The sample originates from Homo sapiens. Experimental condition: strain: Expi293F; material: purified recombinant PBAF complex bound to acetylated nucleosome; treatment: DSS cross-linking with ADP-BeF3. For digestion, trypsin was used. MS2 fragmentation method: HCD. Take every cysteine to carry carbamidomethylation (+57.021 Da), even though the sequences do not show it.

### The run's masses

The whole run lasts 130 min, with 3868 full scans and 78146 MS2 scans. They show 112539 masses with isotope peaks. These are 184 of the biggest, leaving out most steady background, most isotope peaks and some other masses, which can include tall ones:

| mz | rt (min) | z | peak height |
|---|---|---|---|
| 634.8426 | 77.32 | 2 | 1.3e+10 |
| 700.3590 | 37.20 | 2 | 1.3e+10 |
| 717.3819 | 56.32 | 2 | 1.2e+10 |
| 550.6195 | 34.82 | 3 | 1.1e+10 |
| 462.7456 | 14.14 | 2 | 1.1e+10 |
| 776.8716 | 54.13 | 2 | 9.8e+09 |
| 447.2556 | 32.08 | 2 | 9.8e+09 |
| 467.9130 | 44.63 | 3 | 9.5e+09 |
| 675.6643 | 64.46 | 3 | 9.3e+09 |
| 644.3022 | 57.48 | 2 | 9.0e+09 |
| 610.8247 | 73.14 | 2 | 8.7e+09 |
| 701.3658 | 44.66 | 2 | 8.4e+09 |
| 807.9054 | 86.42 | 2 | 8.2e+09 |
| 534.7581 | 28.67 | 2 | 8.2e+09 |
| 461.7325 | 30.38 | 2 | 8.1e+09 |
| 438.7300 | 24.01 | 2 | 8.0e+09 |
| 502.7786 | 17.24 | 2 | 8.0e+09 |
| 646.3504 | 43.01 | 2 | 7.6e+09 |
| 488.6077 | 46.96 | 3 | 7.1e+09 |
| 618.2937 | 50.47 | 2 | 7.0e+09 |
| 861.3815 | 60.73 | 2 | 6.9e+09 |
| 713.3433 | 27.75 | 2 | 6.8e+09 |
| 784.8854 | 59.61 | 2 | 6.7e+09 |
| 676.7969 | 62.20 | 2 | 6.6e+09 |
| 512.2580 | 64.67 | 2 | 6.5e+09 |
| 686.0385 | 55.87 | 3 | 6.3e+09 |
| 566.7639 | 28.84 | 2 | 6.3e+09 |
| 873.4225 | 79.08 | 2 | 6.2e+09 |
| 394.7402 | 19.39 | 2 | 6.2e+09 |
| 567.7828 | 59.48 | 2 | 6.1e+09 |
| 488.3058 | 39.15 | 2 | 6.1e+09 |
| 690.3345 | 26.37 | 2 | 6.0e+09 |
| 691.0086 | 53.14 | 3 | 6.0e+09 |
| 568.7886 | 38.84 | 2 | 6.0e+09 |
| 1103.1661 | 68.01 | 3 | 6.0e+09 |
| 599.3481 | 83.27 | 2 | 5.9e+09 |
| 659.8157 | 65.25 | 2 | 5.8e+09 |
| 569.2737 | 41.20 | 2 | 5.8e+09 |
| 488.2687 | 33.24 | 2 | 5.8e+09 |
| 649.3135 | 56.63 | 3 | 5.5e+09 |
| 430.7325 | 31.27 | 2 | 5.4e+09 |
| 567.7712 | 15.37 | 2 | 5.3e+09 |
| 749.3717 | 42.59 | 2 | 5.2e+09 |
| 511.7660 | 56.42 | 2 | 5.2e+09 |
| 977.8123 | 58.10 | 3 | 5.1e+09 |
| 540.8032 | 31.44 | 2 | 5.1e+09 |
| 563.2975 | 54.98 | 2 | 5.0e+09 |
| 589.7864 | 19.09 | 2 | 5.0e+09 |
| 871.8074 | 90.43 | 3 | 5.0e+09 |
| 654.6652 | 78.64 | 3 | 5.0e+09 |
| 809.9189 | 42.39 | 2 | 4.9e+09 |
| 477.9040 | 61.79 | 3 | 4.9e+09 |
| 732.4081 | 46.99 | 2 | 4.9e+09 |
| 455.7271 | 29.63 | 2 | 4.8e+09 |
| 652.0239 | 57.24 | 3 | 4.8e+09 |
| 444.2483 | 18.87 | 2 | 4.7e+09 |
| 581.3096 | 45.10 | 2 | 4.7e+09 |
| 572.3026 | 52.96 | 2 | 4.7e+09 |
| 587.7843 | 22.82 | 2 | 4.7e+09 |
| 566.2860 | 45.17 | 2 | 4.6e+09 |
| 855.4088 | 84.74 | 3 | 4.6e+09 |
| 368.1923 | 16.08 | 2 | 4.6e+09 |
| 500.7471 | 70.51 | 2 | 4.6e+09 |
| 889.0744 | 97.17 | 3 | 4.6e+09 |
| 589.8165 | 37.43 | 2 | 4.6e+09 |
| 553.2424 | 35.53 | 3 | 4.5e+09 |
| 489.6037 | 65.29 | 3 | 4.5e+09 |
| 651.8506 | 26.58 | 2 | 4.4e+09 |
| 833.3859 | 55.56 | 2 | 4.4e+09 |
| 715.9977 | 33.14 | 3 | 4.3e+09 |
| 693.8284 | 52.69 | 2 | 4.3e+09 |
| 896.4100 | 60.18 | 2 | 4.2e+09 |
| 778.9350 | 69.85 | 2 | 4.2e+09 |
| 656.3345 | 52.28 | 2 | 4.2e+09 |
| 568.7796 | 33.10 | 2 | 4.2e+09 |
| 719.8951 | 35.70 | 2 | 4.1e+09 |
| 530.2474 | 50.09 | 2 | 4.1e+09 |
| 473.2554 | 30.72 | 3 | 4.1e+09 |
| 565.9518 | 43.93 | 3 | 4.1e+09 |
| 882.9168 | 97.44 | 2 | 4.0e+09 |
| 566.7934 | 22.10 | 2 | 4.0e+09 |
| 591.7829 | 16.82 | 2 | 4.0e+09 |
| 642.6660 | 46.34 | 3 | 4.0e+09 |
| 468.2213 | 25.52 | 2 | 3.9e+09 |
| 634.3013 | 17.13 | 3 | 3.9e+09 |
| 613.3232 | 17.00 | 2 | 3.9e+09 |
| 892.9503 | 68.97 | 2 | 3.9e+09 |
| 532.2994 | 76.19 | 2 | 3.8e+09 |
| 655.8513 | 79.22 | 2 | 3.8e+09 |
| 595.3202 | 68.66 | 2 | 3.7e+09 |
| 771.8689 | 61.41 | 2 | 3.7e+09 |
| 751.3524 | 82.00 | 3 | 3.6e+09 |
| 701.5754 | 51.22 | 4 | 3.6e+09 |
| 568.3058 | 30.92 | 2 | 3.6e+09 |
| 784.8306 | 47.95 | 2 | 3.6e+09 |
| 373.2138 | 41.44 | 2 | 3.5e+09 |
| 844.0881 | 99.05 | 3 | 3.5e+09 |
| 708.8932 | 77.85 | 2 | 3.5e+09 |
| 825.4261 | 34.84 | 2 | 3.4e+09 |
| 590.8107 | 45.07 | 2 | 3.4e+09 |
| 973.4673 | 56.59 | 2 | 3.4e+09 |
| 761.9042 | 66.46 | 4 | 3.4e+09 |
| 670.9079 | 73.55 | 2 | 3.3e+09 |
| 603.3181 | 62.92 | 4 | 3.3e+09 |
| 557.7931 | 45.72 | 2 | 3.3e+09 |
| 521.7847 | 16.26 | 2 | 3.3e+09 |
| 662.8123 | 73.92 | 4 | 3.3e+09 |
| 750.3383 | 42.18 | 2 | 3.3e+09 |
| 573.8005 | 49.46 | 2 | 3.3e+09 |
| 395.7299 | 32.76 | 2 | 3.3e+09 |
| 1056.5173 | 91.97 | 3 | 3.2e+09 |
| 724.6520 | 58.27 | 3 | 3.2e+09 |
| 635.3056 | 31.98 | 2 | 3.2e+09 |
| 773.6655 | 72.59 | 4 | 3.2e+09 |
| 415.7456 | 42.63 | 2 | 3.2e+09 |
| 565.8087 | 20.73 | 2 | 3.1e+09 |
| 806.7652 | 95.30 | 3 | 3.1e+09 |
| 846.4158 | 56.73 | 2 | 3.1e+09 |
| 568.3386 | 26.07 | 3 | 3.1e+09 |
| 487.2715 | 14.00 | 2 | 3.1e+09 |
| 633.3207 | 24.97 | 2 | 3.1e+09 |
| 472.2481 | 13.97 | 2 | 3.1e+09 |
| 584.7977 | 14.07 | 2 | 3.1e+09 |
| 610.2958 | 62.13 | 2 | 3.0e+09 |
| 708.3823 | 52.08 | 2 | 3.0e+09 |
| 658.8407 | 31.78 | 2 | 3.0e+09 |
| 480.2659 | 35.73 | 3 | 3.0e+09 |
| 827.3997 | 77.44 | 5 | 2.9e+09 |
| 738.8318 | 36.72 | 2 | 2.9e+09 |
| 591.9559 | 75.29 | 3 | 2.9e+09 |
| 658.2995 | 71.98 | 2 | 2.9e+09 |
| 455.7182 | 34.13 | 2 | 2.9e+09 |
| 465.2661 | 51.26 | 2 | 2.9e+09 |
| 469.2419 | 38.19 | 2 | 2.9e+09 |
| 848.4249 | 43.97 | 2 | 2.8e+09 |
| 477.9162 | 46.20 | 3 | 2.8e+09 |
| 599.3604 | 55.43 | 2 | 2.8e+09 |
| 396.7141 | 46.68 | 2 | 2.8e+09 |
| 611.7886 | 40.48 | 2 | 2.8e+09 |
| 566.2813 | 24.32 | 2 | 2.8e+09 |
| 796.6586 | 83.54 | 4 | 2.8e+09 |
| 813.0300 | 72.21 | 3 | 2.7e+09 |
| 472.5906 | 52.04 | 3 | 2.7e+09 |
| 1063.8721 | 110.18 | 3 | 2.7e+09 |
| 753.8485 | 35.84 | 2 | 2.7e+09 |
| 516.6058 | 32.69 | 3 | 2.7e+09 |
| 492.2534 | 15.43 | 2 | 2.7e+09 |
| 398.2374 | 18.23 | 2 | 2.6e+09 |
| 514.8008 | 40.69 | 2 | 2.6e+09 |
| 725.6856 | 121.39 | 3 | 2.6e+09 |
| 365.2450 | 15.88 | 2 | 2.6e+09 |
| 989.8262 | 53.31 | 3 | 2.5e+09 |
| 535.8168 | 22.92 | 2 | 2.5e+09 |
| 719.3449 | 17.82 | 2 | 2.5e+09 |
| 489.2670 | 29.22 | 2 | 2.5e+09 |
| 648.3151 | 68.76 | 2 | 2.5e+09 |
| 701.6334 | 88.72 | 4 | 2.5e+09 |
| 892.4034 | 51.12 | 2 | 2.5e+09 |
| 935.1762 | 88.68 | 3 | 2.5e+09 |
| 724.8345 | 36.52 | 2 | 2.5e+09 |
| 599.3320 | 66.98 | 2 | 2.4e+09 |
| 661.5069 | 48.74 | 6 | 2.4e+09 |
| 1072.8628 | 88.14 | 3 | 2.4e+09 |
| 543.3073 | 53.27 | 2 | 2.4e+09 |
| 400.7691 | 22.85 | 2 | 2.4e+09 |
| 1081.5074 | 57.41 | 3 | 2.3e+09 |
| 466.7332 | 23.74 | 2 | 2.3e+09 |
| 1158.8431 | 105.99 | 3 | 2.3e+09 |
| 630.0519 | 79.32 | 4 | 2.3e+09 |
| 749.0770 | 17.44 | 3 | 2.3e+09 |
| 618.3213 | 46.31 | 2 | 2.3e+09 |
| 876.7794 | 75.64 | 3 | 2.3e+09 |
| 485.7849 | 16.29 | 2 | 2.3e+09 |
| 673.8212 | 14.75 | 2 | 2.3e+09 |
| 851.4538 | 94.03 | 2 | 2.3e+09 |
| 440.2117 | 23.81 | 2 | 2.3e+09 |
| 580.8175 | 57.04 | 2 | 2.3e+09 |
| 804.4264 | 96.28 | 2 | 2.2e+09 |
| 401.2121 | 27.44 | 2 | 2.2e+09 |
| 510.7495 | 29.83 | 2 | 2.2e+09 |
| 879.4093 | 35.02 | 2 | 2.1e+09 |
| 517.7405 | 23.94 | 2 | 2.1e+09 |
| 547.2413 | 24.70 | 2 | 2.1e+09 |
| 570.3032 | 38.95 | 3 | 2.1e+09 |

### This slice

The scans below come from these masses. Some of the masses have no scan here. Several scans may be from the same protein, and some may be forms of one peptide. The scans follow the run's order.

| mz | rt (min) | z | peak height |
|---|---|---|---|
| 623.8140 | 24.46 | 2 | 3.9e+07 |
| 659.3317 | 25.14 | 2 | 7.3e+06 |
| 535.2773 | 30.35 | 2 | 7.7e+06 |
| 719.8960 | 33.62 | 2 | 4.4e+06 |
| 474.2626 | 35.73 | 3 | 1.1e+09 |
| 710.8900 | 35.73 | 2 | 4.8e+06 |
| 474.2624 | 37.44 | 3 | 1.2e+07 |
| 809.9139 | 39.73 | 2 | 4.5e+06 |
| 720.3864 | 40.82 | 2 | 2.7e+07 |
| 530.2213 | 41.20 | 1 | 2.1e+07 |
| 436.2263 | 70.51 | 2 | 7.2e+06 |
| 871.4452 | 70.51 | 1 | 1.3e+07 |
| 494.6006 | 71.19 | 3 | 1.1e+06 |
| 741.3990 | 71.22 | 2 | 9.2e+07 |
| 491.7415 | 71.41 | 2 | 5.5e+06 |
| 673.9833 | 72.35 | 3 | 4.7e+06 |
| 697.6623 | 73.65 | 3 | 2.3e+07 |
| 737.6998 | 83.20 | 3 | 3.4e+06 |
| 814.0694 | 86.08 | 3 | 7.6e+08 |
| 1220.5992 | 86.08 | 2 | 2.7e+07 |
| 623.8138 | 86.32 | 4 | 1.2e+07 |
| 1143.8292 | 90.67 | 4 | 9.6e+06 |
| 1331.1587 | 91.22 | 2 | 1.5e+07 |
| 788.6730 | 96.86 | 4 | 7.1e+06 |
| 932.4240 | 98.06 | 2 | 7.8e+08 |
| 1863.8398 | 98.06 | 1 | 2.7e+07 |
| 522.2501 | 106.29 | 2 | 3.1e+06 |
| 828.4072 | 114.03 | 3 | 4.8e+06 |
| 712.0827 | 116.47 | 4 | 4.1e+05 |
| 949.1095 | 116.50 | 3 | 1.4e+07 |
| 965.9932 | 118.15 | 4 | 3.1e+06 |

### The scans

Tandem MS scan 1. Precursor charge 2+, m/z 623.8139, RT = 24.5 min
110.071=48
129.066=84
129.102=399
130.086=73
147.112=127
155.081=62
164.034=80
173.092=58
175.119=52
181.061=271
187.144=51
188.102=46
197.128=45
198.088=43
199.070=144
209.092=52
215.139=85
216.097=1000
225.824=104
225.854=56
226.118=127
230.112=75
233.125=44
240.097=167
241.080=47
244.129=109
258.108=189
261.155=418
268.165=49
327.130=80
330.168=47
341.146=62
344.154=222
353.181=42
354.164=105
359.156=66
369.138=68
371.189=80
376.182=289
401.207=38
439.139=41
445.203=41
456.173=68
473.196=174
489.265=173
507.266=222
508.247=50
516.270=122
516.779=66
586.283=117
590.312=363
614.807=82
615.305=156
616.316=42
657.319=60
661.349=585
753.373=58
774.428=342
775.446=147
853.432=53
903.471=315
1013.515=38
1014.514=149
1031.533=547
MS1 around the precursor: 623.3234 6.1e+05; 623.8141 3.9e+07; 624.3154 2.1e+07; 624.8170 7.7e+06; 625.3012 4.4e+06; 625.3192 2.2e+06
Proposed sequence: SQQEIATLDNK (prob. 99%)
From: SWI/SNF-related matrix-associated actin-dependent regulator of chromatin subfamily D member 1 (SMARCD1, Q96GM5)
Peak identities:
129.102	y1-H2O
130.086	y1-NH3
147.112	y1
155.081	internal-AT-H2O
173.092	internal-AT
187.144	internal-TL-CO
188.102	a2
197.128	internal-TL-H2O
198.088	b2-H2O
199.070	b2-NH3
215.139	internal-TL
216.097	b2
230.112	internal-QE-CO
240.097	internal-QE-H2O
244.129	y2-NH3
258.108	internal-QE
261.155	y2
327.130	b3-NH3
344.154	b3
353.181	internal-QEI-H2O
359.156	y3-NH3
371.189	internal-QEI
376.182	y3
445.203	a4
456.173	b4-NH3
473.196	b4
489.265	y4
507.266	y9-H2O++
516.270	y9++
586.283	b5
590.312	y5
614.807	prec-H2O++
615.305	prec-NH3++
657.319	b6
661.349	y6
774.428	y7
853.432	b8-H2O
903.471	y8
1013.515	y9-H2O
1014.514	y9-NH3
1031.533	y9

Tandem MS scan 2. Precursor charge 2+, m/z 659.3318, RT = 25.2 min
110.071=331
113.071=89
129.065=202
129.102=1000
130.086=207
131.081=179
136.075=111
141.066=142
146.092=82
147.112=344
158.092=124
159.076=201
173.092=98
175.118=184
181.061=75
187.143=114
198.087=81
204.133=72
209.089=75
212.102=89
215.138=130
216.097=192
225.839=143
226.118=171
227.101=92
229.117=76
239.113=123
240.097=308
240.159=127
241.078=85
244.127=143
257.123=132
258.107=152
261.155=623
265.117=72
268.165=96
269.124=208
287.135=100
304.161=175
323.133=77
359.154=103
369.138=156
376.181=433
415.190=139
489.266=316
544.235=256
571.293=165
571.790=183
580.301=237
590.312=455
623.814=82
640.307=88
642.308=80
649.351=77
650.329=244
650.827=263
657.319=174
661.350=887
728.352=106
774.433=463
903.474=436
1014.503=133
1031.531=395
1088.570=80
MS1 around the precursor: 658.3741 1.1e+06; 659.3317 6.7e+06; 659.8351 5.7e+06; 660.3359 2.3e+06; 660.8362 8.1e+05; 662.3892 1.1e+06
Compared with scan 1, the neutral mass is about 71.04 Da heavier. The peaks in common include scan 1's y2, y3, y4, y5, y6, y7, y8 and y9. Moved by the same mass: that scan's b2 to 287.135 (b3 here), b3 to 415.190 (b4 here), b4 to 544.235 (b5 here), b5 to 657.319 (b6 here), b6 to 728.352 (b7 here).
Proposed sequence: ASQQEIATLDNK (prob. 99%)
From: SWI/SNF-related matrix-associated actin-dependent regulator of chromatin subfamily D member 1 (SMARCD1, Q96GM5)
Peak identities:
129.102	y1-H2O
130.086	y1-NH3
131.081	a2
141.066	b2-H2O
147.112	y1
159.076	b2
173.092	internal-AT
187.143	internal-TL-CO
198.087	internal-SQ-H2O
215.138	internal-TL
216.097	internal-SQ
229.117	internal-LD
240.097	internal-QE-H2O
244.127	y2-NH3
257.123	internal-QQ
258.107	internal-QE
261.155	y2
269.124	b3-H2O
287.135	b3
359.154	y3-NH3
376.181	y3
415.190	b4
489.266	y4
544.235	b5
571.293	y10-H2O++
571.790	y10-NH3++
580.301	y10++
590.312	y5
623.814	y11++
650.329	prec-H2O++
650.827	prec-H2O++ isotope
657.319	b6
661.350	y6
728.352	b7
774.433	y7
903.474	y8
1014.503	y9-NH3
1031.531	y9

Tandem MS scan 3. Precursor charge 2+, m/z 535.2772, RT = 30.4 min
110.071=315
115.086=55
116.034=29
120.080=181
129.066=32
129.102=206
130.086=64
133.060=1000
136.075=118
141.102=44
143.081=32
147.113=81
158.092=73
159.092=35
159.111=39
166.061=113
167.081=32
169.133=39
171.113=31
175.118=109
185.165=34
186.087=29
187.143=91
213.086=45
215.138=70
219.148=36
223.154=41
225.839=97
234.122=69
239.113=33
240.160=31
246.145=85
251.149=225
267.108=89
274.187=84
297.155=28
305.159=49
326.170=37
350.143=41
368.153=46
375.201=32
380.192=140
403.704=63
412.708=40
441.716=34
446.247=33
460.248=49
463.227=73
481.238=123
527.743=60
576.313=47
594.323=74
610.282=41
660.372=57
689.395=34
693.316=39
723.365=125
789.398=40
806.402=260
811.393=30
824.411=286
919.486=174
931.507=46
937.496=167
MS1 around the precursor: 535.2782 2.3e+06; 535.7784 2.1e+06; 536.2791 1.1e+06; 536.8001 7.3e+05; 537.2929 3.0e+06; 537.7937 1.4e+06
Proposed sequence: IHETIETIN (prob. 99%)
From: SWI/SNF-related matrix-associated actin-dependent regulator of chromatin subfamily D member 1 (SMARCD1, Q96GM5)
Peak identities:
110.071	Imm-H
116.034	y1-NH3
133.060	y1
187.143	internal-TI-CO
215.138	internal-TI
223.154	a2
239.113	internal-HE-CO
246.145	y2
251.149	b2
267.108	internal-HE
350.143	internal-HET-H2O
368.153	internal-HET
380.192	b3
403.704	b7-H2O++
412.708	b7++
460.248	b8-H2O++
463.227	b4-H2O
481.238	b4
576.313	b5-H2O
594.323	b5
723.365	b6
806.402	b7-H2O
824.411	b7
919.486	b8-H2O
937.496	b8

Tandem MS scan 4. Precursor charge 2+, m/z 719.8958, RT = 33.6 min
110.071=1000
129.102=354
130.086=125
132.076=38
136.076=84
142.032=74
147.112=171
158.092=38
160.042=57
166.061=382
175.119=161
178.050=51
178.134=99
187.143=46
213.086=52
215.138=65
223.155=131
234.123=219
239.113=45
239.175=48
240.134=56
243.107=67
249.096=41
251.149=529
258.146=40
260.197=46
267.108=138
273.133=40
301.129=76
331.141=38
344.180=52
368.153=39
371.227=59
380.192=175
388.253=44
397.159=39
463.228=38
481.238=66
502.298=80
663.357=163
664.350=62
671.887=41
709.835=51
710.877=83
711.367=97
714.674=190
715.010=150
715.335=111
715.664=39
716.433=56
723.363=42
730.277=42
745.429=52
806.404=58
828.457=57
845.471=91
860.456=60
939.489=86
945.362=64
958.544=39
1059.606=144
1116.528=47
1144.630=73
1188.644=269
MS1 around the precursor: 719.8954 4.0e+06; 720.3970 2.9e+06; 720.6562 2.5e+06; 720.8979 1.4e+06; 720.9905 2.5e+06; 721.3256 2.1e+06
Compared with scan 3, this peptide measures about 369.24 Da heavier. Shared peaks include scan 3's b2, b3, b4 and b6. Shifted by that mass: that scan's y1 to 502.298 (y4 here).
Proposed sequence: IHETIETINQLK (prob. 99%)
From: SWI/SNF-related matrix-associated actin-dependent regulator of chromatin subfamily D member 1 (SMARCD1, Q96GM5)
Peak identities:
110.071	Imm-H
129.102	y1-H2O
130.086	y1-NH3
147.112	y1
187.143	internal-TI-CO
215.138	internal-TI
223.155	a2
239.113	internal-HE-CO
243.107	internal-NQ
249.096	internal-HE-H2O
251.149	b2
260.197	y2
267.108	internal-HE
344.180	internal-ETI
368.153	internal-HET
371.227	y3-NH3
380.192	b3
388.253	y3
463.228	b4-H2O
481.238	b4
502.298	y4
663.357	y11++
716.433	y6
723.363	b6
806.404	b7-H2O
828.457	y7-NH3
845.471	y7
958.544	y8
1059.606	y9
1188.644	y10

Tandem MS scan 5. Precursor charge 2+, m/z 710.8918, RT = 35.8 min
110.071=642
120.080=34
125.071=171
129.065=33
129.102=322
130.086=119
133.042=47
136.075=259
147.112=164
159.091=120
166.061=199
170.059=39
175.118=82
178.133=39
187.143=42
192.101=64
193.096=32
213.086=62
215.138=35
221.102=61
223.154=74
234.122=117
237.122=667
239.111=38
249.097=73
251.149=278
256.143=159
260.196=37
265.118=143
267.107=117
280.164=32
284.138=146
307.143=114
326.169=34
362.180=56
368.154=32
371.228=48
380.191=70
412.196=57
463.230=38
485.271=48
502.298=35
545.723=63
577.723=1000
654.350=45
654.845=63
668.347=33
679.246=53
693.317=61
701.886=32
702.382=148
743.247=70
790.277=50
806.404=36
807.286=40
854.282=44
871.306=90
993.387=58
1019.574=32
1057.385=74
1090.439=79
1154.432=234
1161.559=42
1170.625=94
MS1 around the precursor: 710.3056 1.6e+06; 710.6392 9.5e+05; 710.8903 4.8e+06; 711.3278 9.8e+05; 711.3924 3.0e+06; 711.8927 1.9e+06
Compared with scan 4, this peptide measures about 18.01 Da lighter. Recurring here: that scan's b2, b3, y1, y2 and y4. Shifted by that mass, divided by the ion's charge: scan 4's b4 to 463.230, y10 to 1170.625, y11++ to 654.350.
Proposed sequence: IHET(-h2o)IETINQLK (prob. 50%) or IHETIE(-h2o)TINQLK (prob. 25%) or IHETIET(-h2o)INQLK (prob. 5%)
Positional isomers that this scan does not fully resolve.
From: SWI/SNF-related matrix-associated actin-dependent regulator of chromatin subfamily D member 1 (SMARCD1, Q96GM5)
Peak identities, assuming the first:
110.071	Imm-H
129.102	y1-H2O
130.086	y1-NH3
147.112	y1
223.154	a2
251.149	b2
260.196	y2
326.169	internal-ET(-h2o)I
362.180	b3-H2O
371.228	y3-NH3
380.191	b3
463.230	b4
485.271	y4-NH3
502.298	y4
654.350	y11++
701.886	prec-H2O++
702.382	prec-NH3++
806.404	b7
1170.625	y10

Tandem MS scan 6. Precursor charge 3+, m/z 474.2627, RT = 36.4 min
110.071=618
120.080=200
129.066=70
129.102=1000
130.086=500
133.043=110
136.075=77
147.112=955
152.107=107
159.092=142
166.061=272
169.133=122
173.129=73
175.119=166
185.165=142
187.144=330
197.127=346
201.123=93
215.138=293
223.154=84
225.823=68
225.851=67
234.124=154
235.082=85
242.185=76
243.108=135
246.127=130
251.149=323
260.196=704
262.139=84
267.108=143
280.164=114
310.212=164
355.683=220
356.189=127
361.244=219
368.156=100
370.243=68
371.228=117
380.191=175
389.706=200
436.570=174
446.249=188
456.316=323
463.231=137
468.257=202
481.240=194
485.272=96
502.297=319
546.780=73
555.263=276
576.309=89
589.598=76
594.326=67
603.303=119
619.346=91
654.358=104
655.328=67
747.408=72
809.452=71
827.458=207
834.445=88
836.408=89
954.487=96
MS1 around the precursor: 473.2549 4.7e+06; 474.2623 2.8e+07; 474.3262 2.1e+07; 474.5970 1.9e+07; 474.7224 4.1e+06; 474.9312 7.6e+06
Relative to scan 4, the neutral mass is about 18.01 Da lighter. The peaks in common include scan 4's b2, b3, b4, y1, y2 and y4. Shifted by that mass: scan 4's y7 to 827.458.
Proposed sequence: IHETIET(-h2o)INQLK (prob. 60%) or IHETIE(-h2o)TINQLK (prob. 30%)
Positional isomers that this scan does not fully resolve.
From: SWI/SNF-related matrix-associated actin-dependent regulator of chromatin subfamily D member 1 (SMARCD1, Q96GM5)
Peak identities, assuming the first:
110.071	Imm-H
129.102	y1-H2O
130.086	y1-NH3
147.112	y1
169.133	internal-T(-h2o)I-CO
187.144	internal-TI-CO
197.127	internal-T(-h2o)I
215.138	internal-TI
223.154	a2
242.185	y2-H2O
243.108	internal-NQ
251.149	b2
260.196	y2
267.108	internal-HE
356.189	internal-INQ
368.156	internal-HET
370.243	y3-H2O
371.228	y3-NH3
380.191	b3
436.570	y11+++
463.231	b4-H2O
468.257	prec-H2O+++
481.240	b4
485.272	y4-NH3
502.297	y4
576.309	b5-H2O
594.326	b5
809.452	y7-H2O
827.458	y7

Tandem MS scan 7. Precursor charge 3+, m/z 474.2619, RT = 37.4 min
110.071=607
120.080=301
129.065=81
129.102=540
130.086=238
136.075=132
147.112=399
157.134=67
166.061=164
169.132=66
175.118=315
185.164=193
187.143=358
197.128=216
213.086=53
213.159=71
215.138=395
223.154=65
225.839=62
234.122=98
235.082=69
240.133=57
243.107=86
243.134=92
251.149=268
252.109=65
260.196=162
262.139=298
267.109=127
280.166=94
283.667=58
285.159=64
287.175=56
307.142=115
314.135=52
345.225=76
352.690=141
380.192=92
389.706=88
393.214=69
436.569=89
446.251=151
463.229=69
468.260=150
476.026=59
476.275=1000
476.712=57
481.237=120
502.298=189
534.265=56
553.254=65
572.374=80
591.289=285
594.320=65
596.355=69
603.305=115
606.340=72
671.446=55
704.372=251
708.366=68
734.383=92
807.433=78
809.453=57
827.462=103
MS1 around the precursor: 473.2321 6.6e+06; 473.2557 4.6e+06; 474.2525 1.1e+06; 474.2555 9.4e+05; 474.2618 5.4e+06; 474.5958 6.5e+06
Compared with scan 4, the neutral mass is about 18.01 Da lighter. Recurring here: that scan's b2, b3, b4, y1, y2 and y4. Shifted by that mass: that scan's y7 to 827.462.
Proposed sequence: IHETIET(-h2o)INQLK (prob. 60%) or IHETIE(-h2o)TINQLK (prob. 30%)
Positional isomers that this scan does not fully resolve.
From: SWI/SNF-related matrix-associated actin-dependent regulator of chromatin subfamily D member 1 (SMARCD1, Q96GM5)
Peak identities, assuming the first:
110.071	Imm-H
129.102	y1-H2O
130.086	y1-NH3
147.112	y1
223.154	a2
251.149	b2
260.196	y2
380.192	b3
436.569	y11+++
463.229	b4-H2O
468.260	prec-H2O+++
481.237	b4
502.298	y4
594.320	b5
809.453	y7-H2O
827.462	y7

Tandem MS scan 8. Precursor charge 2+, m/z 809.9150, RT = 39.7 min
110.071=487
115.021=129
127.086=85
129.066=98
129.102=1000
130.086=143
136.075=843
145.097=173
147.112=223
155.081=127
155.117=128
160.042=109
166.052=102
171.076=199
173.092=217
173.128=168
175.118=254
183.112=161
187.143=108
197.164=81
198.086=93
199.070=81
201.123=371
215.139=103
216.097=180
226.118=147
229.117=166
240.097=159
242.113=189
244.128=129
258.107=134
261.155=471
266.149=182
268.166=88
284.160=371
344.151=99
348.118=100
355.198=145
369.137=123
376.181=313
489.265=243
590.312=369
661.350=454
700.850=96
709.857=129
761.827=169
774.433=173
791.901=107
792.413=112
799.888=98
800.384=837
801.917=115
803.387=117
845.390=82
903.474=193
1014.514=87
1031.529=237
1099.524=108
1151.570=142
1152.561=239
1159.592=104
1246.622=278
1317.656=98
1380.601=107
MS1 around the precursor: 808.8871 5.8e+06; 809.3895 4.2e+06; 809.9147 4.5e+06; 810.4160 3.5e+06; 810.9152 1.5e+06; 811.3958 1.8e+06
Compared with scan 2, this peptide measures about 301.17 Da heavier. The peaks in common include scan 2's y2, y3, y4, y5, y6, y7, y8 and y9. Shifted by that mass: that scan's b5 to 845.390 (b8 here).
Proposed sequence: LSTASQQEIATLDNK (prob. 99%)
From: SWI/SNF-related matrix-associated actin-dependent regulator of chromatin subfamily D member 1 (SMARCD1, Q96GM5)
Peak identities:
129.102	y1-H2O
130.086	y1-NH3
147.112	y1
173.128	a2
183.112	b2-H2O
201.123	b2
244.128	y2-NH3
261.155	y2
284.160	b3-H2O
355.198	b4-H2O
376.181	y3
489.265	y4
590.312	y5
661.350	y6
700.850	y13-H2O++
709.857	y13++
774.433	y7
845.390	b8
903.474	y8
1014.514	y9-NH3
1031.529	y9
1159.592	y10
1246.622	y11
1317.656	y12

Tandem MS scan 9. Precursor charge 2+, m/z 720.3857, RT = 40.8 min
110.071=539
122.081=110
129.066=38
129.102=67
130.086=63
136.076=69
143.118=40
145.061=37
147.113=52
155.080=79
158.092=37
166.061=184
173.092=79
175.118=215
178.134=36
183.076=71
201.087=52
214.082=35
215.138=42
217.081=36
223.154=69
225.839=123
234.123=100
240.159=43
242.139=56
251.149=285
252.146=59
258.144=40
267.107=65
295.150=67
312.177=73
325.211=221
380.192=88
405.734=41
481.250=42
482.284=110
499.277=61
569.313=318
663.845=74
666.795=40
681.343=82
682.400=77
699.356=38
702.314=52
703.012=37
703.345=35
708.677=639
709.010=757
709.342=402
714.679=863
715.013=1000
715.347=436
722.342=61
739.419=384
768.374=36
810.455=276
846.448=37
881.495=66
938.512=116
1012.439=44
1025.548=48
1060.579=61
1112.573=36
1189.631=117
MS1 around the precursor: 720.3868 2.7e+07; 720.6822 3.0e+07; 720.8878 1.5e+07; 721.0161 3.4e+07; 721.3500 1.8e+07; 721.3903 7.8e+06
Proposed sequence: IHETIETIN(deam)QLK (prob. 20%) or IHETIETINQ(deam)LK (prob. 10%)
Positional isomers that this scan does not fully resolve.
From: SWI/SNF-related matrix-associated actin-dependent regulator of chromatin subfamily D member 1 (SMARCD1, Q96GM5), if the peptide is right
Peak identities, assuming the first:
110.071	Imm-H
129.102	y1-H2O
130.086	y1-NH3
147.113	y1
223.154	a2
251.149	b2
380.192	b3
663.845	y11++
846.448	y7
1060.579	y9
1189.631	y10

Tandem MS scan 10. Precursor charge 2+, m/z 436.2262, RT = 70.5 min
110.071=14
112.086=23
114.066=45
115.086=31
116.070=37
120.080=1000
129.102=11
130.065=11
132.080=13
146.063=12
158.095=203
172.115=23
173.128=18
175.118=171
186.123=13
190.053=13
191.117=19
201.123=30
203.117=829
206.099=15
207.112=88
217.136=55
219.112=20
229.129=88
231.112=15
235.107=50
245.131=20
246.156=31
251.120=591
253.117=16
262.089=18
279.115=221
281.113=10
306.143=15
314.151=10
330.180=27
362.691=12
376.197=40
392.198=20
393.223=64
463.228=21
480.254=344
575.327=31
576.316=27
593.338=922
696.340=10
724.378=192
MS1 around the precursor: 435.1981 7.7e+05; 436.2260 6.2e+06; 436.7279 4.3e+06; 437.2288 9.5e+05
Proposed sequence: FMLSFAR (prob. 99%)
From: SWI/SNF-related matrix-associated actin-dependent regulator of chromatin subfamily D member 1 (SMARCD1, Q96GM5)
Peak identities:
112.086	Imm-R-NH3
120.080	Imm-F
173.128	internal-LS-CO
175.118	y1
191.117	internal-FA-CO
201.123	internal-LS
207.112	internal-SF-CO
217.136	internal-ML-CO
219.112	internal-FA
229.129	y2-NH3
235.107	internal-SF
245.131	internal-ML
246.156	y2
251.120	a2
279.115	b2
306.143	internal-SFA
362.691	y6++
376.197	y3-NH3
392.198	b3
393.223	y3
463.228	y4-NH3
480.254	y4
575.327	y5-H2O
576.316	y5-NH3
593.338	y5
724.378	y6

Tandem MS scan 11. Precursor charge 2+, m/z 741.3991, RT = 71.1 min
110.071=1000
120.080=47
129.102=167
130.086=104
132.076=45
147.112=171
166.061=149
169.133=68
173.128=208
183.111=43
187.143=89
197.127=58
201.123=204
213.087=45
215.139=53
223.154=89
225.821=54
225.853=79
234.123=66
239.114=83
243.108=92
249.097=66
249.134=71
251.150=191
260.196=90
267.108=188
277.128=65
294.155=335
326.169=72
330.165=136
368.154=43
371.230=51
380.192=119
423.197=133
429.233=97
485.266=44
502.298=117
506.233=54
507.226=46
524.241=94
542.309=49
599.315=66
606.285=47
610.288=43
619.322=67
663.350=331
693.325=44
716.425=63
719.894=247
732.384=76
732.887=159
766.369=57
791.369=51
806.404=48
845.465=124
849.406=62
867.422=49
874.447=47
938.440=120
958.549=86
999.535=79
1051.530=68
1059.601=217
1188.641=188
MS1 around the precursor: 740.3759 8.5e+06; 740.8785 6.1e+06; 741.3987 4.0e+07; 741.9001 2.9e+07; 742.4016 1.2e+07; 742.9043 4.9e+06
Against scan 4, this peptide measures about 43.01 Da heavier. The peaks in common include that scan's y2, y4, y6, y7, y8, y9, y10 and y11++. Moved by the same mass: scan 4's b2 to 294.155, b3 to 423.197, b4 to 524.241, b6 to 766.369.
Proposed sequence: (carb)-IHETIETINQLK (prob. 90%)
From: SWI/SNF-related matrix-associated actin-dependent regulator of chromatin subfamily D member 1 (SMARCD1, Q96GM5)
Peak identities:
110.071	Imm-H
129.102	a1
130.086	y1-NH3
147.112	y1
187.143	internal-TI-CO
197.127	internal-TI-H2O
215.139	internal-TI
239.114	internal-HE-CO
243.108	internal-NQ
249.097	internal-HE-H2O
260.196	y2
267.108	internal-HE
294.155	b2
368.154	internal-HET
371.230	y3-NH3
423.197	b3
485.266	y4-NH3
502.298	y4
506.233	b4-H2O
524.241	b4
619.322	b5-H2O
663.350	y11++
716.425	y6
732.384	prec-H2O++
732.887	prec-NH3++
766.369	b6
845.465	y7
849.406	b7-H2O
867.422	b7
958.549	y8
1059.601	y9
1188.641	y10

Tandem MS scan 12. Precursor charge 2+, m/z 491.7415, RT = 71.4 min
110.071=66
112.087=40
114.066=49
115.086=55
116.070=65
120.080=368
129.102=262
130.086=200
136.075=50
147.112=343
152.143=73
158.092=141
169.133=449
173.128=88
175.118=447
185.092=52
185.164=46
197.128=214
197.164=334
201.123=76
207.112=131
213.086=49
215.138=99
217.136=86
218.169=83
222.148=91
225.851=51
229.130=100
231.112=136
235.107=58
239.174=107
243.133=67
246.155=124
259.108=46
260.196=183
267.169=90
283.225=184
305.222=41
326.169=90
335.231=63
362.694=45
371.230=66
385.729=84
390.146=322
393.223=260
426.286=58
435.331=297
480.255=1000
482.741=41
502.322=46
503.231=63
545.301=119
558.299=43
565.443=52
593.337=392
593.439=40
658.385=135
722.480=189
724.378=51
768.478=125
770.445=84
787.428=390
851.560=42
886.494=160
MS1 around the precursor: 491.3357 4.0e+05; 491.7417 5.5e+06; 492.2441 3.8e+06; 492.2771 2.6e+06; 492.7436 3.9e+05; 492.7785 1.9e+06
Compared with scan 10, this peptide measures about 111.03 Da heavier. The peaks in common include scan 10's y1, y2, y3, y4, y5, y6 and y6++. Moved by the same mass: scan 10's b2 to 390.146 (b3 here), b3 to 503.231 (b4 here).
Proposed sequence: (pyro)-EFMLSFAR (prob. 75%)
From: SWI/SNF-related matrix-associated actin-dependent regulator of chromatin subfamily D member 1 (SMARCD1, Q96GM5), if the peptide is right
Peak identities:
112.087	Imm-R-NH3
120.080	Imm-F
158.092	y1-NH3
175.118	y1
229.130	y2-NH3
231.112	a2
246.155	y2
259.108	b2
362.694	y6++
390.146	b3
393.223	y3
480.255	y4
482.741	prec-H2O++
503.231	b4
593.337	y5
724.378	y6

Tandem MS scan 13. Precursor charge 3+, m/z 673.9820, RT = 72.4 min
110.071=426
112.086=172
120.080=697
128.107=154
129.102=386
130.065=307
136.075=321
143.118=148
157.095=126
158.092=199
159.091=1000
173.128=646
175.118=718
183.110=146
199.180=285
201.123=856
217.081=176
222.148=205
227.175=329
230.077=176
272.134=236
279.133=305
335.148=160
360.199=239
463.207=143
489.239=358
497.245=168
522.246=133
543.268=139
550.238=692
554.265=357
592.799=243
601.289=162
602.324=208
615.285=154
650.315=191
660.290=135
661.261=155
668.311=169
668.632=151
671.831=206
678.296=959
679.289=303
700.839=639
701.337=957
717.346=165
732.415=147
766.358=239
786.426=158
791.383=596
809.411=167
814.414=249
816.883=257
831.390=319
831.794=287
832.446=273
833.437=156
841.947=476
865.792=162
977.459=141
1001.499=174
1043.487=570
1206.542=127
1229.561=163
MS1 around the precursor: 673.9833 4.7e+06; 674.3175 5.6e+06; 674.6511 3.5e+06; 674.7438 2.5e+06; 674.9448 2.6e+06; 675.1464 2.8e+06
Proposed sequence: RDPQGFINDWLQSQCR (prob. 99%)
From: SWI/SNF-related matrix-associated actin-dependent regulator of chromatin subfamily D member 1 (SMARCD1, Q96GM5)
Peak identities:
112.086	Imm-R-NH3
120.080	Imm-F
158.092	y1-NH3
159.091	Imm-W
175.118	y1
230.077	internal-ND
272.134	b2
335.148	y2
463.207	y3
489.239	y7++
497.245	b4
522.246	b9++
550.238	y4
554.265	b5
615.285	b10++
660.290	y5-H2O
668.311	prec-NH3+++
671.831	b11++
678.296	y5
701.337	b6
786.426	a7
791.383	y6
814.414	b7
977.459	y7
1043.487	b9
1229.561	b10

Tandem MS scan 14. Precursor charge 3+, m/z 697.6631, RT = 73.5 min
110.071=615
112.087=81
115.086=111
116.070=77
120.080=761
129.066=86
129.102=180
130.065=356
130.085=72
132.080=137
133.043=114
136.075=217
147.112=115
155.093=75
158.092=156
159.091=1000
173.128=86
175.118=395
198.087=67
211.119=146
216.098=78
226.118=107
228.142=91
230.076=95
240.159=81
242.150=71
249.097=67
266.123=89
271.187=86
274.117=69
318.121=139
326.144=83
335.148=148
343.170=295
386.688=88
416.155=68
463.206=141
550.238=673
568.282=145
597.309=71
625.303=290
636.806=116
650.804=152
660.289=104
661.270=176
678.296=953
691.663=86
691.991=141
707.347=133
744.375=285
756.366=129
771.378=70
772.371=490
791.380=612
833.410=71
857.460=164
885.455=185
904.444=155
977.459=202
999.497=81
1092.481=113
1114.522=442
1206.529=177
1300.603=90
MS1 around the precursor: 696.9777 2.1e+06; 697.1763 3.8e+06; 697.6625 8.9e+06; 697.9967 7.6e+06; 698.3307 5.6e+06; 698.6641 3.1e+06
Compared with scan 13, this peptide measures about 71.04 Da heavier. Shared peaks include scan 13's y1, y2, y3, y4, y5, y6 and y7. Moved by the same mass: that scan's b2 to 343.170 (b3 here), b4 to 568.282 (b5 here), b5 to 625.303 (b6 here), b6 to 772.371 (b7 here), b7 to 885.455 (b8 here).
Proposed sequence: ARDPQGFINDWLQSQCR (prob. 99%)
From: SWI/SNF-related matrix-associated actin-dependent regulator of chromatin subfamily D member 1 (SMARCD1, Q96GM5)
Peak identities:
112.087	Imm-R-NH3
120.080	Imm-F
133.043	Imm-C(cam)
158.092	y1-NH3
159.091	Imm-W
175.118	y1
198.087	internal-QS-H2O
211.119	b2-NH3
216.098	internal-QS
226.118	internal-PQ
228.142	b2
230.076	internal-ND
242.150	internal-LQ
318.121	y2-NH3
326.144	b3-NH3
335.148	y2
343.170	b3
386.688	b7++
416.155	internal-NDW
463.206	y3
550.238	y4
568.282	b5
597.309	a6
625.303	b6
650.804	b11++
660.289	y5-H2O
661.270	y5-NH3
678.296	y5
691.663	prec-H2O+++
691.991	prec-NH3+++
707.347	b12++
744.375	a7
771.378	b13++
772.371	b7
791.380	y6
857.460	a8
885.455	b8
977.459	y7
999.497	b9
1092.481	y8
1114.522	b10
1206.529	y9
1300.603	b11

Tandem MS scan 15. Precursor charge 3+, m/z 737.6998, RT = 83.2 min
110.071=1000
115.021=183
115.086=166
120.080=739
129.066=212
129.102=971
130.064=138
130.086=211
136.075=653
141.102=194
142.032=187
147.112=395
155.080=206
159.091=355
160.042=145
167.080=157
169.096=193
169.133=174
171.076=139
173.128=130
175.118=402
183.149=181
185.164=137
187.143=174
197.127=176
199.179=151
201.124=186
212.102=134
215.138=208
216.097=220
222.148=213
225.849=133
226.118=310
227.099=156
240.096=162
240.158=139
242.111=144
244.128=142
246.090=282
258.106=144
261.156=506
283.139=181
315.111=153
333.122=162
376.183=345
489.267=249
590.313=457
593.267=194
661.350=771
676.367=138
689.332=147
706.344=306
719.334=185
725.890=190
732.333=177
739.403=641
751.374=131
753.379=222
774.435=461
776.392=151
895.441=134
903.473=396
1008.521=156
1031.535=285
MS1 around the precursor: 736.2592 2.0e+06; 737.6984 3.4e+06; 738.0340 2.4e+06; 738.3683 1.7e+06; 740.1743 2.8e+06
Relative to scan 8, the neutral mass is about 592.26 Da heavier. Recurring here: scan 8's y2, y3, y4, y5, y6, y7, y8 and y9.
Proposed sequence: MNSFLLSTASQQEIATLDNK (prob. 99%)
From: SWI/SNF-related matrix-associated actin-dependent regulator of chromatin subfamily D member 1 (SMARCD1, Q96GM5)
Peak identities:
120.080	Imm-F
129.102	y1-H2O
130.086	y1-NH3
147.112	y1
244.128	y2-NH3
246.090	b2
261.156	y2
315.111	b3-H2O
333.122	b3
376.183	y3
489.267	y4
590.313	y5
661.350	y6
689.332	b6-NH3
753.379	y14++
774.435	y7
903.473	y8
1031.535	y9

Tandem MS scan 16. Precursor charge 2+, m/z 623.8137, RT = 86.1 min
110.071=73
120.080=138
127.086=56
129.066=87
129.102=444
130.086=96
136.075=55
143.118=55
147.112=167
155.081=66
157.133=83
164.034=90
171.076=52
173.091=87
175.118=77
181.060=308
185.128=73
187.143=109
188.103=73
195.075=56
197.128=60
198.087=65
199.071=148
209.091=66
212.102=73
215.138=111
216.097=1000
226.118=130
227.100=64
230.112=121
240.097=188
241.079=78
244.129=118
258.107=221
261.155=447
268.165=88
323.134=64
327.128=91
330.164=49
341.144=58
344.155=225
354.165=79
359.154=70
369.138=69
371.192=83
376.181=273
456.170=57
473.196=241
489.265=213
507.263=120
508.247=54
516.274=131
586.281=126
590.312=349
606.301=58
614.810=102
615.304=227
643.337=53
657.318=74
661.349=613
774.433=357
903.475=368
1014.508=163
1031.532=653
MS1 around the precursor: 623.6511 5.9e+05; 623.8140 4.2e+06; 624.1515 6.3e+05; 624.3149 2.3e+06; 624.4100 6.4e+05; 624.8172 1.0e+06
Same precursor as scan 1, but 62 min later. Recurring here: that scan's y3, y4, y5, y6, y7, y8, y9 and y9++.
Proposed sequence: SQQEIATLDNK (prob. 99%)
From: SWI/SNF-related matrix-associated actin-dependent regulator of chromatin subfamily D member 1 (SMARCD1, Q96GM5)
Peak identities:
129.102	y1-H2O
130.086	y1-NH3
147.112	y1
155.081	internal-AT-H2O
157.133	internal-IA-CO
173.091	internal-AT
185.128	internal-IA
187.143	internal-TL-CO
188.103	a2
197.128	internal-TL-H2O
198.087	b2-H2O
199.071	b2-NH3
215.138	internal-TL
216.097	b2
230.112	internal-QE-CO
240.097	internal-QE-H2O
244.129	y2-NH3
258.107	internal-QE
261.155	y2
327.128	b3-NH3
330.164	internal-TLD
344.155	b3
359.154	y3-NH3
371.192	internal-QEI
376.181	y3
456.170	b4-NH3
473.196	b4
489.265	y4
507.263	y9-H2O++
516.274	y9++
586.281	b5
590.312	y5
614.810	prec-H2O++
615.304	prec-NH3++
643.337	y6-H2O
657.318	b6
661.349	y6
774.433	y7
903.475	y8
1014.508	y9-NH3
1031.532	y9

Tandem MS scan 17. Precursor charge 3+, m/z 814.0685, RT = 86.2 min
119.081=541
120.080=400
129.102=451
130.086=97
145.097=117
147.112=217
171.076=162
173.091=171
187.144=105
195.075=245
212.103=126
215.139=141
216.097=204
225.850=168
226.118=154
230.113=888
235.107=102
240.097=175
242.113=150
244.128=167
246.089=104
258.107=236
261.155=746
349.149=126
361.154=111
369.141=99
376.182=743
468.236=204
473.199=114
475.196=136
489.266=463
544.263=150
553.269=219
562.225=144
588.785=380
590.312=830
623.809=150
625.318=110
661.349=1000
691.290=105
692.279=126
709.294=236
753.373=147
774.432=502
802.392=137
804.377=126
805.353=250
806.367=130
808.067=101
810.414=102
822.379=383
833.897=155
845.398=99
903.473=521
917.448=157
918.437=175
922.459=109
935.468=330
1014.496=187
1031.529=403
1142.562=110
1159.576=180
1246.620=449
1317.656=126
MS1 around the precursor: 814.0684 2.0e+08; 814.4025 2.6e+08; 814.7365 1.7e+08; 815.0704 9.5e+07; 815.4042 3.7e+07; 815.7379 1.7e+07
Relative to scan 15, the neutral mass is about 229.11 Da heavier. Shared peaks include scan 15's y3, y4, y5, y6, y7, y8, y9 and y14++. Moved by the same mass: scan 15's b2 to 475.196 (b4 here), b3 to 562.225 (b5 here).
Proposed sequence: TQMNSFLLSTASQQEIATLDNK (prob. 99%)
From: SWI/SNF-related matrix-associated actin-dependent regulator of chromatin subfamily D member 1 (SMARCD1, Q96GM5)
Peak identities:
120.080	Imm-F
129.102	y1-H2O
130.086	y1-NH3
145.097	internal-TA-CO
147.112	y1
173.091	internal-TA
187.144	internal-TL-CO
212.103	b2-H2O
215.139	internal-TL
216.097	internal-SQ
230.113	b2
235.107	internal-SF
240.097	internal-QE-H2O
244.128	y2-NH3
246.089	internal-MN
258.107	internal-QE
261.155	y2
349.149	internal-NSF
361.154	b3
376.182	y3
473.199	internal-SQQE
475.196	b4
489.266	y4
562.225	b5
590.312	y5
623.809	y11++
661.349	y6
691.290	b6-H2O
709.294	b6
753.373	y14++
774.432	y7
804.377	b7-H2O
805.353	b7-NH3
808.067	prec-H2O+++
822.379	b7
903.473	y8
917.448	b8-H2O
918.437	b8-NH3
935.468	b8
1014.496	y9-NH3
1031.529	y9
1142.562	y10-NH3
1246.620	y11
1317.656	y12

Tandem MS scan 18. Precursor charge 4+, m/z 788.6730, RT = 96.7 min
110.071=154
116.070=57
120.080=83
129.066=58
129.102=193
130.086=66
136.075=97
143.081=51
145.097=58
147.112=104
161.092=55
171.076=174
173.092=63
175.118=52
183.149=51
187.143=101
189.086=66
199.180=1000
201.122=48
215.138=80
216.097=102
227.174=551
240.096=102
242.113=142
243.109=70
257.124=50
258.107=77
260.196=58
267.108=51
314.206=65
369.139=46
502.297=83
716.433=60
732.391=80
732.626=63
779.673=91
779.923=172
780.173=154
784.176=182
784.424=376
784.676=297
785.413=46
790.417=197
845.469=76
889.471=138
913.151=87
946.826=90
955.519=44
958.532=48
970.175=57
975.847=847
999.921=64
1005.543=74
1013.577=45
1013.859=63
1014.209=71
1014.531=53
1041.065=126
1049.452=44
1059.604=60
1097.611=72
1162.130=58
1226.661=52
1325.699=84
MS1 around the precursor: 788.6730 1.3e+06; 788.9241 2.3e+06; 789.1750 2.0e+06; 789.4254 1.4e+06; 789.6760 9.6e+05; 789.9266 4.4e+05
Relative to scan 4, the neutral mass is about 1712.89 Da heavier. Shared peaks include that scan's y1, y2, y4, y6, y7 and y9.
Proposed sequence: LLSTASQQEIATLDNKIHETIETINQLK (prob. 99%)
From: SWI/SNF-related matrix-associated actin-dependent regulator of chromatin subfamily D member 1 (SMARCD1, Q96GM5)
Peak identities:
110.071	Imm-H
129.102	y1-H2O
130.086	y1-NH3
145.097	internal-TA-CO
147.112	y1
161.092	internal-ST-CO
171.076	internal-ST-H2O
173.092	internal-TA
187.143	internal-TL-CO
189.086	internal-ST
199.180	a2
201.122	internal-LS
215.138	internal-TL
216.097	internal-SQ
227.174	b2
240.096	internal-QE-H2O
243.109	internal-NQ
257.124	internal-QQ
258.107	internal-QE
260.196	y2
267.108	internal-HE
314.206	b3
502.297	y4
716.433	y6
784.176	prec-H2O++++
784.424	prec-NH3++++
784.676	prec-NH3++++ isotope
845.469	y7
889.471	y23+++
913.151	y24+++
946.826	y25+++
975.847	y26+++
1005.543	y17++
1041.065	y18++
1059.604	y9
1097.611	y19++
1162.130	y20++
1325.699	y11

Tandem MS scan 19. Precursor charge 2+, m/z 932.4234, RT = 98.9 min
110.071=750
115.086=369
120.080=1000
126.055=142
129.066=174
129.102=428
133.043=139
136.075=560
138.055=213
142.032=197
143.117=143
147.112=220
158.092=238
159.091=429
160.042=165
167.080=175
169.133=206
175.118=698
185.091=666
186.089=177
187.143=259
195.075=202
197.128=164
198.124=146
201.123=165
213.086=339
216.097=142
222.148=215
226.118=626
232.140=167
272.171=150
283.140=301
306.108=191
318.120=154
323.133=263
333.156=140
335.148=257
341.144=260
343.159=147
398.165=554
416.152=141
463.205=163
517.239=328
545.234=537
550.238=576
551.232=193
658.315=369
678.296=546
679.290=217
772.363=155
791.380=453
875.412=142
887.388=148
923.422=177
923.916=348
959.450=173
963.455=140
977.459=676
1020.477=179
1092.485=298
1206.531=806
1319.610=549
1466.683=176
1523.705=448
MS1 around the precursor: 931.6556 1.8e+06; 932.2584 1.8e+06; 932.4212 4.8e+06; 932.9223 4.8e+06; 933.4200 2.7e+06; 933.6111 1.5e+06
Compared with scan 13, the neutral mass is about 156.09 Da lighter. The peaks in common include scan 13's y1, y2, y3, y4, y5, y6 and y7. Shifted by that mass: scan 13's b4 to 341.144 (b3 here), b5 to 398.165 (b4 here), b6 to 545.234 (b5 here), b7 to 658.315 (b6 here), b9 to 887.388 (b8 here).
Proposed sequence: DPQGFINDWLQSQCR (prob. 99%)
From: SWI/SNF-related matrix-associated actin-dependent regulator of chromatin subfamily D member 1 (SMARCD1, Q96GM5)
Peak identities:
120.080	Imm-F
133.043	Imm-C(cam)
158.092	y1-NH3
159.091	Imm-W
175.118	y1
185.091	a2
186.089	internal-QG
195.075	b2-H2O
198.124	internal-PQ-CO
213.086	b2
216.097	internal-QS
226.118	internal-PQ
283.140	internal-PQG
318.120	y2-NH3
323.133	b3-H2O
333.156	internal-QGF
335.148	y2
341.144	b3
343.159	internal-IND
398.165	b4
416.152	internal-NDW
463.205	y3
517.239	a5
545.234	b5
550.238	y4
658.315	b6
678.296	y5
772.363	b7
791.380	y6
887.388	b8
923.422	prec-H2O++
923.916	prec-NH3++
959.450	y7-H2O
977.459	y7
1092.485	y8
1206.531	y9
1319.610	y10
1466.683	y11
1523.705	y12

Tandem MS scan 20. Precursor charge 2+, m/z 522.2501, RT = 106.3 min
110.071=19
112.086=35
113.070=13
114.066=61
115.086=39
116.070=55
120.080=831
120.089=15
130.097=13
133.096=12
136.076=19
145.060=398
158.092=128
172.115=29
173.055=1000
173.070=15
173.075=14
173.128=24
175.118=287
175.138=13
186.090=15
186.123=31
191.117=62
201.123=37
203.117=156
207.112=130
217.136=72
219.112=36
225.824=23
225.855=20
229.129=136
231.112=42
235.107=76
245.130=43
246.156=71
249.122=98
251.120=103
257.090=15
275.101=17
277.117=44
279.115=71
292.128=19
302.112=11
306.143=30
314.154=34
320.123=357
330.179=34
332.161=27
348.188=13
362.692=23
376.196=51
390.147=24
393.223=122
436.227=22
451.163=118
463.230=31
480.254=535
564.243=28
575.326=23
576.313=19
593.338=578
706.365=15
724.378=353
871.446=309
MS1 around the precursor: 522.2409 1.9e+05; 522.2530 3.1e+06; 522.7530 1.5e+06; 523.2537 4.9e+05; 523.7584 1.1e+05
Compared with scan 10, this peptide measures about 172.05 Da heavier. Recurring here: that scan's y1, y2, y3, y4, y5, y6 and y6++. Shifted by that mass: scan 10's b2 to 451.163 (b3 here), b3 to 564.243 (b4 here).
Proposed sequence: (carb)-EFMLSFAR (prob. 90%)
From: SWI/SNF-related matrix-associated actin-dependent regulator of chromatin subfamily D member 1 (SMARCD1, Q96GM5)
Peak identities:
112.086	Imm-R-NH3
120.080	Imm-F
145.060	a1
158.092	y1-NH3
173.055	b1
173.128	internal-LS-CO
175.118	y1
191.117	internal-FA-CO
201.123	internal-LS
207.112	internal-SF-CO
217.136	internal-ML-CO
219.112	internal-FA
229.129	y2-NH3
235.107	internal-SF
245.130	internal-ML
246.156	y2
251.120	internal-FM-CO
279.115	internal-FM
292.128	a2
302.112	b2-H2O
306.143	internal-SFA
314.154	internal-MLS-H2O
320.123	b2
330.179	internal-LSF-H2O
332.161	internal-MLS
348.188	internal-LSF
362.692	y6++
376.196	y3-NH3
393.223	y3
436.227	y7++
451.163	b3
463.230	y4-NH3
480.254	y4
564.243	b4
575.326	y5-H2O
576.313	y5-NH3
593.338	y5
706.365	y6-H2O
724.378	y6
871.446	y7

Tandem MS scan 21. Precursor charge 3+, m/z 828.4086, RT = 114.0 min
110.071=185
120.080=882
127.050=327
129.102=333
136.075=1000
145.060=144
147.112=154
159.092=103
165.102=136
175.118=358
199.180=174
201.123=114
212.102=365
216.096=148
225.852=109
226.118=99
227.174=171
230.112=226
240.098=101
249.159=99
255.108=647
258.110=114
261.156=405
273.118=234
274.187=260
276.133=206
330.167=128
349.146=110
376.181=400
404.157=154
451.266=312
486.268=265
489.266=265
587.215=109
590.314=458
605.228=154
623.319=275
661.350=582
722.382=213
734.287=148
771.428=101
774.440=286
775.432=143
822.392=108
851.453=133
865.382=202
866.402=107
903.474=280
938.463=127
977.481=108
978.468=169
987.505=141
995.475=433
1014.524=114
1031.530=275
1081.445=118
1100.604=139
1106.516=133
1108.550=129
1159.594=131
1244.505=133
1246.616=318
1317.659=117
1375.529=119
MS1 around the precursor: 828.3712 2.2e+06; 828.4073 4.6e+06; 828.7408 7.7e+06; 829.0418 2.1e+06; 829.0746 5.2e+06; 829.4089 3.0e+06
Compared with scan 17, this peptide measures about 43.02 Da heavier. Shared peaks include that scan's y4, y5, y6, y7, y8, y9, y11 and y12. Shifted by that mass: scan 17's b7 to 865.382, b8 to 978.468.
Proposed sequence: (carb)-TQMNSFLLSTASQQEIATLDNK (prob. 90%)
From: SWI/SNF-related matrix-associated actin-dependent regulator of chromatin subfamily D member 1 (SMARCD1, Q96GM5)
Peak identities:
120.080	Imm-F
129.102	y1-H2O
145.060	b1
147.112	y1
199.180	internal-LL-CO
201.123	internal-LS
216.096	internal-SQ
227.174	internal-LL
230.112	internal-QE-CO
240.098	internal-QE-H2O
255.108	b2-H2O
258.110	internal-QE
261.156	y2
273.118	b2
330.167	internal-TLD
376.181	y3
404.157	b3
489.266	y4
587.215	b5-H2O
590.314	y5
605.228	b5
661.350	y6
734.287	b6-H2O
774.440	y7
822.392	prec-H2O+++
865.382	b7
903.474	y8
978.468	b8
1031.530	y9
1159.594	y10
1246.616	y11
1317.659	y12

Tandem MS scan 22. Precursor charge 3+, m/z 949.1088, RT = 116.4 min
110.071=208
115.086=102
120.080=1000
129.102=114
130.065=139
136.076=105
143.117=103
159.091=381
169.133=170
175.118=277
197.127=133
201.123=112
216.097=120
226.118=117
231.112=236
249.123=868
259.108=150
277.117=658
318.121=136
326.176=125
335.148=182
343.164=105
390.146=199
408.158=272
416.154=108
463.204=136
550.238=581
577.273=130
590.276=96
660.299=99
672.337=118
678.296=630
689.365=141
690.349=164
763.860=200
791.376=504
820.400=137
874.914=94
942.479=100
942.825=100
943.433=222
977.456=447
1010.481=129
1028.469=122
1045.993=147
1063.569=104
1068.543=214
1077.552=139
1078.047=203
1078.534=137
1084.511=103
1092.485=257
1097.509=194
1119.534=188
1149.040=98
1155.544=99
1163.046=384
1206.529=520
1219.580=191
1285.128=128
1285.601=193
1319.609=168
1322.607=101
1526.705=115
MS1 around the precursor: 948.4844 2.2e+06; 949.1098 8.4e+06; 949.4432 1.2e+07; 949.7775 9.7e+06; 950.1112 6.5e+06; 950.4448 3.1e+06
Relative to scan 14, the neutral mass is about 754.34 Da heavier. Shared peaks include scan 14's y2, y3, y4, y5, y6, y7, y8 and y9. Moved by the same mass, divided by the ion's charge: that scan's b3 to 1097.509 (b9 here), b5 to 1322.607 (b11 here), b7 to 1526.705 (b13 here), b7++ to 763.860 (b13++ here), b12++ to 1084.511 (b18++ here).
Proposed sequence: EFMLSFARDPQGFINDWLQSQCR (prob. 99%)
From: SWI/SNF-related matrix-associated actin-dependent regulator of chromatin subfamily D member 1 (SMARCD1, Q96GM5)
Peak identities:
120.080	Imm-F
159.091	Imm-W
175.118	y1
201.123	internal-LS
216.097	internal-QS
226.118	internal-PQ
249.123	a2
259.108	b2-H2O
277.117	b2
318.121	y2-NH3
335.148	y2
390.146	b3-H2O
408.158	b3
416.154	internal-NDW
463.204	y3
550.238	y4
660.299	y10++
678.296	y5
763.860	b13++
791.376	y6
820.400	b14++
874.914	y14++
943.433	prec-NH3+++
977.456	y7
1010.481	y16++
1045.993	y17++
1084.511	b18++
1092.485	y8
1097.509	b9
1119.534	y18++
1163.046	y19++
1206.529	y9
1219.580	y20++
1319.609	y10
1322.607	b11
1526.705	b13

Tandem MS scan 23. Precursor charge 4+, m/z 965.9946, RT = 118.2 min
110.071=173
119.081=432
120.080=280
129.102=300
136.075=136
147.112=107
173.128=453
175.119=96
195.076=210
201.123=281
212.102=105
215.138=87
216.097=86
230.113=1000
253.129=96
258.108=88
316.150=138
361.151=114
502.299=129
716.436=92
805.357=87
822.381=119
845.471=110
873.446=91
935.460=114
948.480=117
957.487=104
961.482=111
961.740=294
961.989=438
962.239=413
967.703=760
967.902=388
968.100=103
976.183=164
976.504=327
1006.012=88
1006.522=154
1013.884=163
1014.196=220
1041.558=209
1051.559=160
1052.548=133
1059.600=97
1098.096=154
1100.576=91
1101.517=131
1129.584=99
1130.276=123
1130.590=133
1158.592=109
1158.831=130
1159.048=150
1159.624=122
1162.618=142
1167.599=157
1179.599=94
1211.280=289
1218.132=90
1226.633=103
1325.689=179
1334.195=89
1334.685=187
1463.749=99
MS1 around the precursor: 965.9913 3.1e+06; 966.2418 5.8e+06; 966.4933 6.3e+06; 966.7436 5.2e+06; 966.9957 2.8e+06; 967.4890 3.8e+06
Against scan 18, the neutral mass is about 709.29 Da heavier. The peaks in common include scan 18's y1, y4, y6, y7, y9 and y11.
Proposed sequence: TQMNSFLLSTASQQEIATLDN(deam)KIHETIETINQLK (prob. 85%)
From: SWI/SNF-related matrix-associated actin-dependent regulator of chromatin subfamily D member 1 (SMARCD1, Q96GM5)
Peak identities:
110.071	Imm-H
120.080	Imm-F
129.102	y1-H2O
147.112	y1
173.128	internal-LS-CO
201.123	internal-LS
212.102	b2-H2O
215.138	internal-TL
216.097	internal-SQ
230.113	b2
258.108	internal-QE
361.151	b3
502.299	y4
716.436	y6
805.357	b7-NH3
822.381	b7
845.471	y7
935.460	b8
961.482	prec-H2O++++
961.740	prec-NH3++++
961.989	prec-NH3++++ isotope
962.239	prec-NH3++++ 2nd isotope
976.183	y26+++
1013.884	y27+++
1041.558	y18++
1051.559	y28+++
1059.600	y9
1098.096	y19++
1100.576	y29+++
1129.584	y30+++
1158.592	b31+++
1162.618	y20++
1167.599	y31+++
1211.280	y32+++
1218.132	y21-NH3++
1226.633	y21++
1325.689	y11
1334.195	y23++
1463.749	y26++

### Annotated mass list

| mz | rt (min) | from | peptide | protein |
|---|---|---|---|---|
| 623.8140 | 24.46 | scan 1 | SQQEIATLDNK | SMARCD1 |
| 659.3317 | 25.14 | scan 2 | ASQQEIATLDNK | SMARCD1 |
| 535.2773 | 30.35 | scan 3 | IHETIETIN | SMARCD1 |
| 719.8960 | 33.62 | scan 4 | IHETIETINQLK | SMARCD1 |
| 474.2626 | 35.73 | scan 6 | IHETIET(-h2o)INQLK (site uncertain) | SMARCD1 |
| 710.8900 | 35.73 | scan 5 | IHET(-h2o)IETINQLK (site uncertain) | SMARCD1 |
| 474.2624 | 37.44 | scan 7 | IHETIET(-h2o)INQLK (site uncertain) | SMARCD1 |
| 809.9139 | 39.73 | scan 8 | LSTASQQEIATLDNK | SMARCD1 |
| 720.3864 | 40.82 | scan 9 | IHETIETIN(deam)QLK (only a guess) | SMARCD1, if the peptide is right |
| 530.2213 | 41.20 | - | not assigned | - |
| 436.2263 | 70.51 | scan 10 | FMLSFAR | SMARCD1 |
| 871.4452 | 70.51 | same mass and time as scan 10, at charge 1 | FMLSFAR | SMARCD1 |
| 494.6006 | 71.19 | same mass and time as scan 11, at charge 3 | (carb)-IHETIETINQLK | SMARCD1 |
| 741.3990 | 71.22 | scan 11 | (carb)-IHETIETINQLK | SMARCD1 |
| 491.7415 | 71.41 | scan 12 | (pyro)-EFMLSFAR (uncertain) | SMARCD1, if the peptide is right |
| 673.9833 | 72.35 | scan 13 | RDPQGFINDWLQSQCR | SMARCD1 |
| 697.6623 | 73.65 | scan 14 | ARDPQGFINDWLQSQCR | SMARCD1 |
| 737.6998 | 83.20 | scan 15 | MNSFLLSTASQQEIATLDNK | SMARCD1 |
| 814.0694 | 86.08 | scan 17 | TQMNSFLLSTASQQEIATLDNK | SMARCD1 |
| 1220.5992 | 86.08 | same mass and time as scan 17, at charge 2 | TQMNSFLLSTASQQEIATLDNK | SMARCD1 |
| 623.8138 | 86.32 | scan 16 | SQQEIATLDNK | SMARCD1 |
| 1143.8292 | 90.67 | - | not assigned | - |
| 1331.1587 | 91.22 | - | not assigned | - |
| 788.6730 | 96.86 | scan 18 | LLSTASQQEIATLDNKIHETIETINQLK | SMARCD1 |
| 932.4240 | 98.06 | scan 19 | DPQGFINDWLQSQCR | SMARCD1 |
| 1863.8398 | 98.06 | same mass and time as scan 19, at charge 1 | DPQGFINDWLQSQCR | SMARCD1 |
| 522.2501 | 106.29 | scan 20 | (carb)-EFMLSFAR | SMARCD1 |
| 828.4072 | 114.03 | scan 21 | (carb)-TQMNSFLLSTASQQEIATLDNK | SMARCD1 |
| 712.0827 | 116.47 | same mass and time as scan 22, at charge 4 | EFMLSFARDPQGFINDWLQSQCR | SMARCD1 |
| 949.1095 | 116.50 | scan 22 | EFMLSFARDPQGFINDWLQSQCR | SMARCD1 |
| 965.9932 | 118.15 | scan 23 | TQMNSFLLSTASQQEIATLDN(deam)KIHETIETINQLK | SMARCD1 |

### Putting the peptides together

- Scans 1, 2, 3, 4, 5, 6, 7, 8, 10, 11, 13, 14, 15, 16, 17, 18, 19, 20, 21, 22 and 23: 15 peptides of SWI/SNF-related matrix-associated actin-dependent regulator of chromatin subfamily D member 1 (SMARCD1, Q96GM5). These scans cover residues 402-435 and 439-461 of its 515 residues. Scans 9 and 12 may belong here too.